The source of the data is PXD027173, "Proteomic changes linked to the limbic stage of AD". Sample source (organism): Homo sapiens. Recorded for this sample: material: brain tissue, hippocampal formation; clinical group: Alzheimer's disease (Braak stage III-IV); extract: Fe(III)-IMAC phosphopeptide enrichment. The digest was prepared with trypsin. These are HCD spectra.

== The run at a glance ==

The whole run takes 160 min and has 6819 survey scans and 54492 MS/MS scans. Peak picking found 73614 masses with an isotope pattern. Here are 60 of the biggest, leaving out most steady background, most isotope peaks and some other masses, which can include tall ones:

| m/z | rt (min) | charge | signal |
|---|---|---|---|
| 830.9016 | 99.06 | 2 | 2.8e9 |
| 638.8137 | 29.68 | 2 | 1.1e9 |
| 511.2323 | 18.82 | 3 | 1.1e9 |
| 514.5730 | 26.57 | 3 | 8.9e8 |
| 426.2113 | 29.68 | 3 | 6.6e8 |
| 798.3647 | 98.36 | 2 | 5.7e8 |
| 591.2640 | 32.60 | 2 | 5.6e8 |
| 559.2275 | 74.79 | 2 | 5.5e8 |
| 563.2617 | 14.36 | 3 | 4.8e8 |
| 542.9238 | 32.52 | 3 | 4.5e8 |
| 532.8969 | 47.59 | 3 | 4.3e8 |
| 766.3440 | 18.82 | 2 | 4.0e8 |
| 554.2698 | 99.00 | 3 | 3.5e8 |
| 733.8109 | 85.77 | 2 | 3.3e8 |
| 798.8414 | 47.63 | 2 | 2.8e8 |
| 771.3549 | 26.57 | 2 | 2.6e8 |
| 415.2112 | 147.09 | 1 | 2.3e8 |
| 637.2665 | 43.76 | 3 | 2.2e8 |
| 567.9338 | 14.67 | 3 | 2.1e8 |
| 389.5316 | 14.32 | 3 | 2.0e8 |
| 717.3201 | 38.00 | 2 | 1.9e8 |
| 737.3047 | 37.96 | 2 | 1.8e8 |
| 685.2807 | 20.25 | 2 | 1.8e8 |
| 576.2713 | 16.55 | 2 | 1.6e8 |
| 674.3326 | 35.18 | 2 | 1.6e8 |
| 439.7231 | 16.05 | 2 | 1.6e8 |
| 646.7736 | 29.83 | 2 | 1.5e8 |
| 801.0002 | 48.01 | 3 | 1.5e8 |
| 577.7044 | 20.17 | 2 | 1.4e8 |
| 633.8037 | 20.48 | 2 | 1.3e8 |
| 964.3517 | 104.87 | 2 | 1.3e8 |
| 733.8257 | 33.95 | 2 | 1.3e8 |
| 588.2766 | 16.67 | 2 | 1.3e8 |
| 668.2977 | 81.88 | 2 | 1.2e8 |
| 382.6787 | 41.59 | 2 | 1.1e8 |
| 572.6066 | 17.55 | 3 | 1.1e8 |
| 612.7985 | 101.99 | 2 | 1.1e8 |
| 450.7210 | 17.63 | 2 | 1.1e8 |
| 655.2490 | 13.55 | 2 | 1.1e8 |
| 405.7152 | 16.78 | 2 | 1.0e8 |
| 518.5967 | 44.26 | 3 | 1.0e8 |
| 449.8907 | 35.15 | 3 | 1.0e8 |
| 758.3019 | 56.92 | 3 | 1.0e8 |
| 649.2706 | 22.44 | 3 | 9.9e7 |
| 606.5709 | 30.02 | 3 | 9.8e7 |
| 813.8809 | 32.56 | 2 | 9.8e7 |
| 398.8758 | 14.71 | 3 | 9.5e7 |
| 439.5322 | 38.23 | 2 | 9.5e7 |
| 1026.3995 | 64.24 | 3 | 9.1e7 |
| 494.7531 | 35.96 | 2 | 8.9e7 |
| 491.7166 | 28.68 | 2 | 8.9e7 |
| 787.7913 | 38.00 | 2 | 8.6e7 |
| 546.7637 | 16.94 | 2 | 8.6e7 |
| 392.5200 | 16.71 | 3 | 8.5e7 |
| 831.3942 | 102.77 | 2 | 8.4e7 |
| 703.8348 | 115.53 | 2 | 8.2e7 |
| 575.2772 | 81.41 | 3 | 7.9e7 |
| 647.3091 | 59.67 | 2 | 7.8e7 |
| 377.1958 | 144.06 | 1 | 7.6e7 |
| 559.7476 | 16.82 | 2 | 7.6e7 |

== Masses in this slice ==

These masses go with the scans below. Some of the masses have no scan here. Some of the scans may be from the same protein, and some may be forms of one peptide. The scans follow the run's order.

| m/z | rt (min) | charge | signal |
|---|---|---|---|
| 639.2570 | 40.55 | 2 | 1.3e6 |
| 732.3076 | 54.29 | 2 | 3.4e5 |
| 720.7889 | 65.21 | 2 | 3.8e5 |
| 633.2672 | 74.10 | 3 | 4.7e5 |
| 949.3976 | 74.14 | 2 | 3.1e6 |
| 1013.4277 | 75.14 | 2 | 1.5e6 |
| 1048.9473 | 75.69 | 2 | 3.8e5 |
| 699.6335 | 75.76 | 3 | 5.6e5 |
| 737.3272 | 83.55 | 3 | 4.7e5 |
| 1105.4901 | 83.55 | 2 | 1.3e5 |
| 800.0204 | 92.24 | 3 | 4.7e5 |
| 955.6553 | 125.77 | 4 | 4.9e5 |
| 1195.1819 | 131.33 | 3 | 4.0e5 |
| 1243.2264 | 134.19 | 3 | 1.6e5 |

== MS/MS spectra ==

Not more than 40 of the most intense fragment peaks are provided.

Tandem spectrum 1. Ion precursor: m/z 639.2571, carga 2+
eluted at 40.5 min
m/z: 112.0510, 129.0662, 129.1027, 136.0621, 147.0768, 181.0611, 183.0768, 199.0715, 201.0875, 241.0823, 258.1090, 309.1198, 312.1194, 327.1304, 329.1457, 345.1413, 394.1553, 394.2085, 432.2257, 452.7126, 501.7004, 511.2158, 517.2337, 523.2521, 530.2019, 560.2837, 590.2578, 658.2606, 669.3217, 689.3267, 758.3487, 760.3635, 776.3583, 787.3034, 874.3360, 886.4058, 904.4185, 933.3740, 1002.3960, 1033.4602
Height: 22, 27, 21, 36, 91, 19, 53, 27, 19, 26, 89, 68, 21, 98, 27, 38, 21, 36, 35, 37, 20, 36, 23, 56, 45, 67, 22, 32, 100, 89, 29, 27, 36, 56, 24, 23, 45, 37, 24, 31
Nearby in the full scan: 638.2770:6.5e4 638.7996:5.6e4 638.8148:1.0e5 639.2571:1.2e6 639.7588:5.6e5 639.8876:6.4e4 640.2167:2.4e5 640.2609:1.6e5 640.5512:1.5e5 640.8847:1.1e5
Possible sequences:
* ESQPS(+79.97)PPAQEAG: 90%
From: Microtubule-associated protein 2 (MAP2, P11137)
Explained peaks: y7 at 669.3217, b3-H2O at 327.1304, y2 at 147.0768, y3-H2O at 258.1090, internal-PPAQE at 523.2521, internal-EA-H2O at 183.0768, internal-PS(+79.97)PPA at 530.2019, b9-H3PO4 at 904.4185, b3 at 345.1413, y9 at 933.3740, b8-H3PO4 at 776.3583, b5-H3PO4 at 511.2158, internal-PPAQ at 394.2085, internal-PS(+79.97)PPAQ at 658.2606, b10-H3PO4 at 1033.4602, y2-H2O at 129.0662, b2-H2O at 199.0715, internal-AQE at 329.1457, b8 at 874.3360, b9 at 1002.3960, internal-EA at 201.0875

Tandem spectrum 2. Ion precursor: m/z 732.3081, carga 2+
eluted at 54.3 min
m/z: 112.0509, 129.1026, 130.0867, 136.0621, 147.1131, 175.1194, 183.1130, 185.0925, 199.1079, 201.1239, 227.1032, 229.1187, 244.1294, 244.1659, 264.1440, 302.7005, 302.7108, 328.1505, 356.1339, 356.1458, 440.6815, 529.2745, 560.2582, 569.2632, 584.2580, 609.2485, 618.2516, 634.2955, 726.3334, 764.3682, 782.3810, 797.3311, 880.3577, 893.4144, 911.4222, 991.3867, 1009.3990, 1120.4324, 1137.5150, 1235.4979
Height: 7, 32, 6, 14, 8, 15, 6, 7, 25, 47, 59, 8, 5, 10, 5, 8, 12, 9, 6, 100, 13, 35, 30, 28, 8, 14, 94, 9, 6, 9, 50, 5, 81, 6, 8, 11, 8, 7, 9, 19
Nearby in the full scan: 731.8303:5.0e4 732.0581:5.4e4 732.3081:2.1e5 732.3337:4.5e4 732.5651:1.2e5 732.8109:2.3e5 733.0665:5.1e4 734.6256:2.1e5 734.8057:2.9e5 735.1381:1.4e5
Possible sequences:
* DLPEEPSS(+79.97)PQER: 75%
* DLPEEPS(+79.97)SPQER: 15%
From: Microtubule-associated protein 2 (MAP2, P11137)
Explained peaks, taking the likeliest candidate: internal-PEE at 356.1458, y10++ at 618.2516, y7 at 880.3577, internal-PE at 227.1032, y7-H3PO4 at 782.3810, a2 at 201.1239, y4 at 529.2745, y10-H3PO4++ at 569.2632, internal-PE-CO at 199.1079, y10 at 1235.4979, y1 at 175.1194, y10-H2O++ at 609.2485, y7++ at 440.6815, y8-H2O at 991.3867, y10-H3PO4 at 1137.5150, y8 at 1009.3990, b2 at 229.1187, b5 at 584.2580, y8-H3PO4 at 911.4222, internal-PS at 185.0925, y9-H2O at 1120.4324

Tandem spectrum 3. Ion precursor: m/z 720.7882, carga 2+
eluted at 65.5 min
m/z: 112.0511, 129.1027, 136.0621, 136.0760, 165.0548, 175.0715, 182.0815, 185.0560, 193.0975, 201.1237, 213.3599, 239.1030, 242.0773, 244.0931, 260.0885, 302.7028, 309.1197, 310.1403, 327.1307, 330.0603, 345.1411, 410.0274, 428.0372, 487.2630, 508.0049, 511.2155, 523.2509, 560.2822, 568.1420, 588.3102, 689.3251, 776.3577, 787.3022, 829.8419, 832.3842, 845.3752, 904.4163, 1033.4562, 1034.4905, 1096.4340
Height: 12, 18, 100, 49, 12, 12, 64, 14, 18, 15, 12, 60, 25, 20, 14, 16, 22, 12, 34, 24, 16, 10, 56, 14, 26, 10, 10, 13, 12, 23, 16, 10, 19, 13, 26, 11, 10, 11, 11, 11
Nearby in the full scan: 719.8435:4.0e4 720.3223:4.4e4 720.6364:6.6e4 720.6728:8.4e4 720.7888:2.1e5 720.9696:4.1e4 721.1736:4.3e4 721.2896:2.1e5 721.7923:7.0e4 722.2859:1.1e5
Compared with scan 1, the neutral mass is about 163.06 Da heavier. Recurring here: scan 1's b3. Shifted by that mass: that scan's y2 to 310.1403 (y3 here), y7 to 832.3842 (y8 here), y9 to 1096.4340 (y10 here).
Possible sequences:
* ESQPS(+79.97)PPAQEAGY: 99%
From: Microtubule-associated protein 2 (MAP2, P11137)
Explained peaks: y1 at 182.0815, y2 at 239.1030, immonium Y at 136.0760, b3-H2O at 327.1307, y8 at 832.3842, b3 at 345.1411, y3 at 310.1403, b10-H3PO4 at 1033.4562, y10 at 1096.4340, internal-PPAQE at 523.2509, b8-H3PO4 at 776.3577, b5-H3PO4 at 511.2155, b9-H3PO4 at 904.4163

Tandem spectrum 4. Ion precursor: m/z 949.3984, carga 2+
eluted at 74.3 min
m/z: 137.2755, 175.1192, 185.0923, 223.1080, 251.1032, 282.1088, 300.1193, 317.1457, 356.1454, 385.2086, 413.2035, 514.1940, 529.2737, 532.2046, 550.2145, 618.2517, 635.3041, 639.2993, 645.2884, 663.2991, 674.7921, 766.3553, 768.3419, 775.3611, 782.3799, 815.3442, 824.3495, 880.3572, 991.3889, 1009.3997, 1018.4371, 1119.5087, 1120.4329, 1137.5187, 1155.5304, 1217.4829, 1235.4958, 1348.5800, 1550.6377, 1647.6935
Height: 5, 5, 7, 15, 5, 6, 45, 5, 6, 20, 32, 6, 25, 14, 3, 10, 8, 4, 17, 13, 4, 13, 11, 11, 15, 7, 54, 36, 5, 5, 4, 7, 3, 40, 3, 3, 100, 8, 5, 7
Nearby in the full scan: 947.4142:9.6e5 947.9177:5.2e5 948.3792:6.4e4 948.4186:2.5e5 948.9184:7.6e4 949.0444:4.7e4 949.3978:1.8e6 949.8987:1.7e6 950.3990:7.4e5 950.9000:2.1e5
Possible sequences:
* SYPSDLPEEPSS(+79.97)PQER: 85%
* SYPSDLPEEPS(+79.97)SPQER: 15%
From: Microtubule-associated protein 2 (MAP2, P11137)
Explained peaks, taking the likeliest candidate: y10 at 1235.4958, y14++ at 824.3495, internal-PSD at 300.1193, y10-H3PO4 at 1137.5187, y7 at 880.3572, internal-PSDL at 413.2035, y4 at 529.2737, b6-H2O at 645.2884, a2 at 223.1080, y7-H3PO4 at 782.3799, b5-H2O at 532.2046, b6 at 663.2991, y14-H3PO4++ at 775.3611, y10++ at 618.2517, a6 at 635.3041, y11 at 1348.5800, y14 at 1647.6935, internal-PS at 185.0923, y14-H2O++ at 815.3442, internal-PSD-H2O at 282.1088, internal-PEE at 356.1454, y8-H2O at 991.3889, y8 at 1009.3997, b2 at 251.1032, y13 at 1550.6377, y1 at 175.1192, y11++ at 674.7921, internal-PSDLPE at 639.2993, b9 at 1018.4371, y9-H2O at 1120.4329, b5 at 550.2145, y10-H2O at 1217.4829

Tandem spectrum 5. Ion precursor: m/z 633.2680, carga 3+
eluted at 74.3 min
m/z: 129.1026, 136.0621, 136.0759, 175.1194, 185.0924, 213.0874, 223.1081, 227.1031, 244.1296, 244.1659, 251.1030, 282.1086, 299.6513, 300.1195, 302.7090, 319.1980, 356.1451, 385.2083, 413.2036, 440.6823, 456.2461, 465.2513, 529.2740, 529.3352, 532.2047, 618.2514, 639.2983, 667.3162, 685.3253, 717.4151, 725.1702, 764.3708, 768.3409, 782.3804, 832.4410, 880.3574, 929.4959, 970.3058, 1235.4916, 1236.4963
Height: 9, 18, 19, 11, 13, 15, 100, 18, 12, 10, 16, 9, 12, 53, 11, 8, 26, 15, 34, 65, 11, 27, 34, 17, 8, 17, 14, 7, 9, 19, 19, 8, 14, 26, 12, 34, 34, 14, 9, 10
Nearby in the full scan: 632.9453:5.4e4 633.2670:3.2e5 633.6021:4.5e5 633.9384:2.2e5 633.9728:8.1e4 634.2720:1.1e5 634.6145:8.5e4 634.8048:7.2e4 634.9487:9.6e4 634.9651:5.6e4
Same neutral mass as scan 4, in a different charge state and at about the same time. Shared peaks include scan 4's b2, y1, y4, y7, y10 and y10++.
Possible sequences:
* SYPSDLPEEPSS(+79.97)PQER: 85%
* another sequence or form: 15%
From: Microtubule-associated protein 2 (MAP2, P11137)
Explained peaks: a2 at 223.1081, y7++ at 440.6823, internal-PSD at 300.1195, y4 at 529.2740, y7 at 880.3574, internal-PSDL at 413.2036, internal-PEE at 356.1451, y7-H3PO4 at 782.3804, immonium Y at 136.0759, internal-PE at 227.1031, y10++ at 618.2514, b2 at 251.1030, internal-PSDLPE at 639.2983, internal-PS at 185.0924, y5-H3PO4++ at 299.6513, y1 at 175.1194, y10 M+1 at 1236.4963, y6-H3PO4 at 685.3253, y10 at 1235.4916, internal-PSD-H2O at 282.1086, b5-H2O at 532.2047

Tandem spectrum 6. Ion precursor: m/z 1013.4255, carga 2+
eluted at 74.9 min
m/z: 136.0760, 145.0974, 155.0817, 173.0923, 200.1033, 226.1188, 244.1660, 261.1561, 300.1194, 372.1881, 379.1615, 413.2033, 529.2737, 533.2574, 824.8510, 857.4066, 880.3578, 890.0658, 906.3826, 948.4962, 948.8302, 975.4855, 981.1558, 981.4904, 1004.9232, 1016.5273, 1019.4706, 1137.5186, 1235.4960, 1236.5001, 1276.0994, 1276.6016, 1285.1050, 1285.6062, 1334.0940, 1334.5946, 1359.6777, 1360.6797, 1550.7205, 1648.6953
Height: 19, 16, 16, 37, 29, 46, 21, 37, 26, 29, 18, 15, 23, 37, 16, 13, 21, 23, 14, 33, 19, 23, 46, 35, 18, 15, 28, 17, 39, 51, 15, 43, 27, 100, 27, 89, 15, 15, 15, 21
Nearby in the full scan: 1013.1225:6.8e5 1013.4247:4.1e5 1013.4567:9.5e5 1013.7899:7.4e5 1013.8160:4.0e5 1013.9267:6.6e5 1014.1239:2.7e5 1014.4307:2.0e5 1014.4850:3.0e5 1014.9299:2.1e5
Possible sequences:
* QSYPSDLPEEPSS(+79.97)PQER: 45%
* QSYPSDLPEEPS(+79.97)SPQER: 15%
* another sequence or form: 40%
From: Microtubule-associated protein 2 (MAP2, P11137), if the peptide is right
Explained peaks, taking the likeliest candidate: y10 M+1 at 1236.5001, y10 at 1235.4960, y4 at 529.2737, y7 at 880.3578, immonium Y at 136.0760, precursor-NH3++ at 1004.9232, b3 at 379.1615, y10-H3PO4 at 1137.5186

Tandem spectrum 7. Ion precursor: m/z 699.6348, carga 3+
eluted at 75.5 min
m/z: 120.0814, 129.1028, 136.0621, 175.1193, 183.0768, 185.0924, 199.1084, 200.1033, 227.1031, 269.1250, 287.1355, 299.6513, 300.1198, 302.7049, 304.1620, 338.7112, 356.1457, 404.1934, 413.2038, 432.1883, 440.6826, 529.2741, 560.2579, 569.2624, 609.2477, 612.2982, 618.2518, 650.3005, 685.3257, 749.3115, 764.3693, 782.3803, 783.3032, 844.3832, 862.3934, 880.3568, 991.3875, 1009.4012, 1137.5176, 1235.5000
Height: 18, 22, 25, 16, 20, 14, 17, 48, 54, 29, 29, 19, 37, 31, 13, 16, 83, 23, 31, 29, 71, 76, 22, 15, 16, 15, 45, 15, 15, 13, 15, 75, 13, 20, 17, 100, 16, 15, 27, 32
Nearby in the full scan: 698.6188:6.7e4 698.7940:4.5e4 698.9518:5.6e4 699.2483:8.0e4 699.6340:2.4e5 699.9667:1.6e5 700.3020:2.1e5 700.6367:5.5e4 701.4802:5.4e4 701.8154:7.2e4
Compared with scan 4, this peptide measures about 199.10 Da heavier. Recurring here: that scan's y1, y4, y7, y8, y10 and y10++. Moved by the same mass: scan 4's b5 to 749.3115 (b7 here), b6 to 862.3934 (b8 here).
Possible sequences:
* AQSYPSDLPEEPSS(+79.97)PQER: 95%
From: Microtubule-associated protein 2 (MAP2, P11137)
Explained peaks: y7 at 880.3568, internal-PEE at 356.1457, y4 at 529.2741, y7-H3PO4 at 782.3803, y7++ at 440.6826, internal-PE at 227.1031, b2 at 200.1033, y10++ at 618.2518, internal-PSD at 300.1198, y10 at 1235.5000, internal-PSDL at 413.2038, b4-H2O at 432.1883, b3-H2O at 269.1250, b3 at 287.1355, y10-H3PO4 at 1137.5176, b2-NH3 at 183.0768, b8-H2O at 844.3832, y5-H3PO4++ at 299.6513, b8 at 862.3934, internal-PE-CO at 199.1084, y1 at 175.1193, y8-H2O at 991.3875, y10-H2O++ at 609.2477, y6-H3PO4 at 685.3257, y8 at 1009.4012, y10-H3PO4++ at 569.2624, internal-PS at 185.0924, y2 at 304.1620, b7 at 749.3115, y6 at 783.3032

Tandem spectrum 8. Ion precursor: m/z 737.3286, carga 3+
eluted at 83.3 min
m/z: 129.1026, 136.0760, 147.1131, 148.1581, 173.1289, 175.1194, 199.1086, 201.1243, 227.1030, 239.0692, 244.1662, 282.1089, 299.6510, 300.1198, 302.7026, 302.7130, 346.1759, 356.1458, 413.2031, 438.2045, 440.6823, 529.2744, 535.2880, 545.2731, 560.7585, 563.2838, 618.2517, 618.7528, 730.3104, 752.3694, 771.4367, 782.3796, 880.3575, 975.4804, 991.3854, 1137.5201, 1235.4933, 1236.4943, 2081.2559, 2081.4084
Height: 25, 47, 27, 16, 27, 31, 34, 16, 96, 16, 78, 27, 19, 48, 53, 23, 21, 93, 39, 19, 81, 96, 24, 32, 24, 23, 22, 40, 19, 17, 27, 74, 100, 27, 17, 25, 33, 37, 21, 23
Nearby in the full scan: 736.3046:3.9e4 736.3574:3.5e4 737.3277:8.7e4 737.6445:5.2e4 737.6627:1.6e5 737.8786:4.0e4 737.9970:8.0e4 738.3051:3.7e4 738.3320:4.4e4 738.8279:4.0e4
Relative to scan 7, the neutral mass is about 113.08 Da heavier. Recurring here: scan 7's y1, y4, y7, y7++, y10 and y10++. Moved by the same mass: that scan's b8 to 975.4804 (b9 here).
Possible sequences:
* LAQSYPSDLPEEPSS(+79.97)PQER: 85%
* another sequence or form: 15%
From: Microtubule-associated protein 2 (MAP2, P11137)
Explained peaks: y7 at 880.3575, y4 at 529.2744, internal-PE at 227.1030, internal-PEE at 356.1458, y7++ at 440.6823, y7-H3PO4 at 782.3796, internal-PSD at 300.1198, immonium Y at 136.0760, internal-PSDL at 413.2031, y10 M+1 at 1236.4943, internal-PE-CO at 199.1086, y10 at 1235.4933, b5-H2O at 545.2731, y1 at 175.1194, internal-PSD-H2O at 282.1089, b9 at 975.4804, y10-H3PO4 at 1137.5201, a5 at 535.2880, b5 at 563.2838, y10++ at 618.2517, y5-H3PO4++ at 299.6510, y8-H2O at 991.3854

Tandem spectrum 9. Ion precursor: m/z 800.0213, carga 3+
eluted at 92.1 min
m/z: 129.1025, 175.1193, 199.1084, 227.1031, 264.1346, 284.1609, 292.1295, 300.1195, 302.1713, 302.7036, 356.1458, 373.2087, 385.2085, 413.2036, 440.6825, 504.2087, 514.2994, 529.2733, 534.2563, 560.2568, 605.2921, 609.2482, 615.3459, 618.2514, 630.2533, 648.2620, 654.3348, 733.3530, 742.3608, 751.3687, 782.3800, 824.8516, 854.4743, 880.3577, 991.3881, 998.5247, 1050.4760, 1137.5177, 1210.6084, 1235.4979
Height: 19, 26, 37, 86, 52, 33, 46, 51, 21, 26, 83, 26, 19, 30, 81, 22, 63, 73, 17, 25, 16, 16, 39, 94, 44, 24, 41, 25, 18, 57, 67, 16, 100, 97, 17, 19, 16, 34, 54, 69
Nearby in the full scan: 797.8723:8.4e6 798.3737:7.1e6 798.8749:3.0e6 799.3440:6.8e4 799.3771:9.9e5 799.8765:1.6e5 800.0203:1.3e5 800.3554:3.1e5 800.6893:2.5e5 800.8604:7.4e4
Relative to scan 8, this peptide measures about 188.08 Da heavier. Shared peaks include scan 8's y1, y4, y7, y7++, y10 and y10++. Shifted by that mass: that scan's b5 to 751.3687 (b7 here).
Possible sequences:
* STLAQSYPSDLPEEPSS(+79.97)PQER: 75%
* STLAQSYPSDLPEEPS(+79.97)SPQER: 15%
From: Microtubule-associated protein 2 (MAP2, P11137)
Explained peaks, taking the likeliest candidate: y7 at 880.3577, y10++ at 618.2514, internal-PE at 227.1031, internal-PEE at 356.1458, y7++ at 440.6825, y4 at 529.2733, y10 at 1235.4979, y7-H3PO4 at 782.3800, b7 at 751.3687, internal-PSD at 300.1195, internal-PE-CO at 199.1084, y10-H3PO4 at 1137.5177, b3-H2O at 284.1609, internal-PSDL at 413.2036, y1 at 175.1193, b4 at 373.2087, b7-H2O at 733.3530, b3 at 302.1713, y8-H2O at 991.3881, b10 at 1050.4760, y10-H2O++ at 609.2482

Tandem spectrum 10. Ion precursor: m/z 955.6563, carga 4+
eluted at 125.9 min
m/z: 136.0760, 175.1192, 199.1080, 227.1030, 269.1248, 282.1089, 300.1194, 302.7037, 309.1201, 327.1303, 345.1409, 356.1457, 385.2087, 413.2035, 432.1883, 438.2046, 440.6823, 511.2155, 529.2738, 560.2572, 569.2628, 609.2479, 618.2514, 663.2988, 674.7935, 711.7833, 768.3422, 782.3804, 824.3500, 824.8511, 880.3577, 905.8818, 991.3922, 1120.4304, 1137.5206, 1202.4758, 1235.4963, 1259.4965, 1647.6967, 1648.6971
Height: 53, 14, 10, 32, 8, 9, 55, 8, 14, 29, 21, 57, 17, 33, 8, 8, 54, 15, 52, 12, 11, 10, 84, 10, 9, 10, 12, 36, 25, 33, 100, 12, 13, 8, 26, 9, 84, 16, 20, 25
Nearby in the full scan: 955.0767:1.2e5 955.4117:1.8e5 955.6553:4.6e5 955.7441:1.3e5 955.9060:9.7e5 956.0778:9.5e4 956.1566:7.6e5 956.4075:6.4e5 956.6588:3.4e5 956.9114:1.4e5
Against scan 8, the neutral mass is about 1609.63 Da heavier. The peaks in common include that scan's y1, y4, y7, y7++, y10 and y10++.
Possible sequences:
* ESQPS(+79.97)PPAQEAGYSTLAQSYPSDLPEEPSS(+79.97)PQER: 70%
* ESQPS(+79.97)PPAQEAGYSTLAQSYPSDLPEEPS(+79.97)SPQER: 10%
* another sequence or form: 20%
From: Microtubule-associated protein 2 (MAP2, P11137), if the peptide is right
Explained peaks, taking the likeliest candidate: y7 at 880.3577, y10++ at 618.2514, y10 at 1235.4963, internal-PEE at 356.1457, internal-PSD at 300.1194, y7++ at 440.6823, immonium Y at 136.0760, y4 at 529.2738, y7-H3PO4 at 782.3804, y14++ M+1 at 824.8511, internal-PSDL at 413.2035, internal-PE at 227.1030, b3-H2O at 327.1303, y10-H3PO4 at 1137.5206, y14++ at 824.3500, y14 M+1 at 1648.6971, b3 at 345.1409, y14 at 1647.6967, b12 at 1259.4965, b5-H3PO4 at 511.2155, y1 at 175.1192, y8-H2O at 991.3922, y15++ at 905.8818, y10-H3PO4++ at 569.2628, internal-PE-CO at 199.1080, y10-H2O++ at 609.2479, b11 at 1202.4758, internal-PSD-H2O at 282.1089, y11++ at 674.7935, y9-H2O at 1120.4304

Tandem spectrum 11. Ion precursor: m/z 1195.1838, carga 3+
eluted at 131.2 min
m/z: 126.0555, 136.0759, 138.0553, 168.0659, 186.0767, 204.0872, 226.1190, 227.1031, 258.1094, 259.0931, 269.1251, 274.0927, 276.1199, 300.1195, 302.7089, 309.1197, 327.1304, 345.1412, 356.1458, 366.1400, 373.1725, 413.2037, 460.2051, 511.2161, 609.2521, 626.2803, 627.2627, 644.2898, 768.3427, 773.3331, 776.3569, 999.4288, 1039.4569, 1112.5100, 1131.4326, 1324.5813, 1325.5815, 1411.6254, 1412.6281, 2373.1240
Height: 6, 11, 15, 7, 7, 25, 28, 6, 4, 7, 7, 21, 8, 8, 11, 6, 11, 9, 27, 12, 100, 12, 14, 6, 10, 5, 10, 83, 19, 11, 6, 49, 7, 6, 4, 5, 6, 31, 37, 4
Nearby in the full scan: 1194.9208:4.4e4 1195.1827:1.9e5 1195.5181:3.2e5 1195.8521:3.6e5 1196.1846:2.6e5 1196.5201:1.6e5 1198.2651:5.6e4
Possible sequences:
* ESQPS(+79.97)PPAQEAGYSTLAQSYPSDLPEEPSSPQE: 75%
* ESQPSPPAQEAGYSTLAQS(+79.97)YPSDLPEEPSSPQE: 5%
* another sequence or form: 20%
From: Microtubule-associated protein 2 (MAP2, P11137), if the peptide is right
Explained peaks, taking the likeliest candidate: y3 at 373.1725, y6 at 644.2898, y9 at 999.4288, y13 M+1 at 1412.6281, y13 at 1411.6254, internal-QP at 226.1190, y3-NH3 at 356.1458, y4 at 460.2051, internal-PSDL at 413.2037, immonium Y at 136.0759, y7 at 773.3331, b3-H2O at 327.1304, y6-NH3 at 627.2627, b3 at 345.1412, internal-PSD at 300.1195, y2 at 276.1199, y2-NH3 at 259.0931, y10 at 1112.5100, internal-PE at 227.1031, b5-H3PO4 at 511.2161, b13-H3PO4 M+1 at 1325.5815, b8-H3PO4 at 776.3569, y6-H2O at 626.2803, b13-H3PO4 at 1324.5813, y2-H2O at 258.1094, b10 at 1131.4326

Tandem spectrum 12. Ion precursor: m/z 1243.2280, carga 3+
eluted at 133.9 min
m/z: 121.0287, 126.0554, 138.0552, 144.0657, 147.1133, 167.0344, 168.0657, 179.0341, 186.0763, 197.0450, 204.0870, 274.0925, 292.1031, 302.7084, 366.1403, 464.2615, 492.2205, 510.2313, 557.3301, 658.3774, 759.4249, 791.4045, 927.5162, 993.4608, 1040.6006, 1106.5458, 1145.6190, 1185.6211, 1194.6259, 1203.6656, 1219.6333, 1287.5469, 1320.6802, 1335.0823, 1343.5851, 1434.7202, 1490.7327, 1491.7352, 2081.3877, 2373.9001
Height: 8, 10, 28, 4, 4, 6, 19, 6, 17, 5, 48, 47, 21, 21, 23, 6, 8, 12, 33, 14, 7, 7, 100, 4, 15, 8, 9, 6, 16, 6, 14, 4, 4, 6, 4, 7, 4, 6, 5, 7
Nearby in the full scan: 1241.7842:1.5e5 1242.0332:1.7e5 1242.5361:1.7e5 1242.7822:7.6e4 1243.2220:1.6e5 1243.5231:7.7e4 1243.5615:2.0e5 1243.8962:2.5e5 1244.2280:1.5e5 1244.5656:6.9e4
Possible sequences:
* GHDLSPLASDILTNTS(+79.97)GSM(+15.99)DEGDDYLPATTPALEK: 40%
* GHDLSPLASDILTNTSGS(+79.97)M(+15.99)DEGDDYLPATTPALEK: 35%
* GHDLSPLASDILTNT(+79.97)SGSM(+15.99)DEGDDYLPATTPALEK: 10%
From: Microtubule-associated protein 2 (MAP2, P11137)
Explained peaks, taking the likeliest candidate: y9 at 927.5162, y5 at 557.3301, b3-H2O at 292.1031, y10 at 1040.6006, b12 at 1219.6333, y6 at 658.3774, b5 at 510.2313, b11 at 1106.5458, b5-H2O at 492.2205, b8 at 791.4045, b14 at 1434.7202, y7 at 759.4249, y11 at 1203.6656, y9++ at 464.2615, y14 M+1 at 1491.7352, b10 at 993.4608, b13 at 1320.6802, y1 at 147.1133, y14 at 1490.7327

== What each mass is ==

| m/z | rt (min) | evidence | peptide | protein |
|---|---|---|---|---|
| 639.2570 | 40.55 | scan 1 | ESQPS(+79.97)PPAQEAG | MAP2 |
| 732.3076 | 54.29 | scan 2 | DLPEEPSS(+79.97)PQER (site uncertain) | MAP2 |
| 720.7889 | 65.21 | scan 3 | ESQPS(+79.97)PPAQEAGY | MAP2 |
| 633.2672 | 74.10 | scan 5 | SYPSDLPEEPSS(+79.97)PQER | MAP2 |
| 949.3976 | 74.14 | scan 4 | SYPSDLPEEPSS(+79.97)PQER (site uncertain) | MAP2 |
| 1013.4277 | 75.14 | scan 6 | QSYPSDLPEEPSS(+79.97)PQER (only a guess) | MAP2, if the peptide is right |
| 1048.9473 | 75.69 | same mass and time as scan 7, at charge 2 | AQSYPSDLPEEPSS(+79.97)PQER | MAP2 |
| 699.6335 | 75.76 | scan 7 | AQSYPSDLPEEPSS(+79.97)PQER | MAP2 |
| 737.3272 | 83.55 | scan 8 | LAQSYPSDLPEEPSS(+79.97)PQER | MAP2 |
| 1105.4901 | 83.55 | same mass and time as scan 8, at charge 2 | LAQSYPSDLPEEPSS(+79.97)PQER | MAP2 |
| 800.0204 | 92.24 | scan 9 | STLAQSYPSDLPEEPSS(+79.97)PQER (site uncertain) | MAP2 |
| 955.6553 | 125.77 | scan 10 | ESQPS(+79.97)PPAQEAGYSTLAQSYPSDLPEEPSS(+79.97)PQER (uncertain) | MAP2, if the peptide is right |
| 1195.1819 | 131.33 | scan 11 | ESQPS(+79.97)PPAQEAGYSTLAQSYPSDLPEEPSSPQE (uncertain) | MAP2, if the peptide is right |
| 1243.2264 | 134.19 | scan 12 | GHDLSPLASDILTNTS(+79.97)GSM(+15.99)DEGDDYLPATTPALEK (site uncertain) | MAP2 |

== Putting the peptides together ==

- Scans 1, 2, 3, 4, 5, 7, 8, 9 and 12: 8 peptides of Microtubule-associated protein 2 (MAP2, P11137). These scans cover residues 625-658 and 721-755 of its 1827 residues. Scans 6, 10 and 11 may belong here too.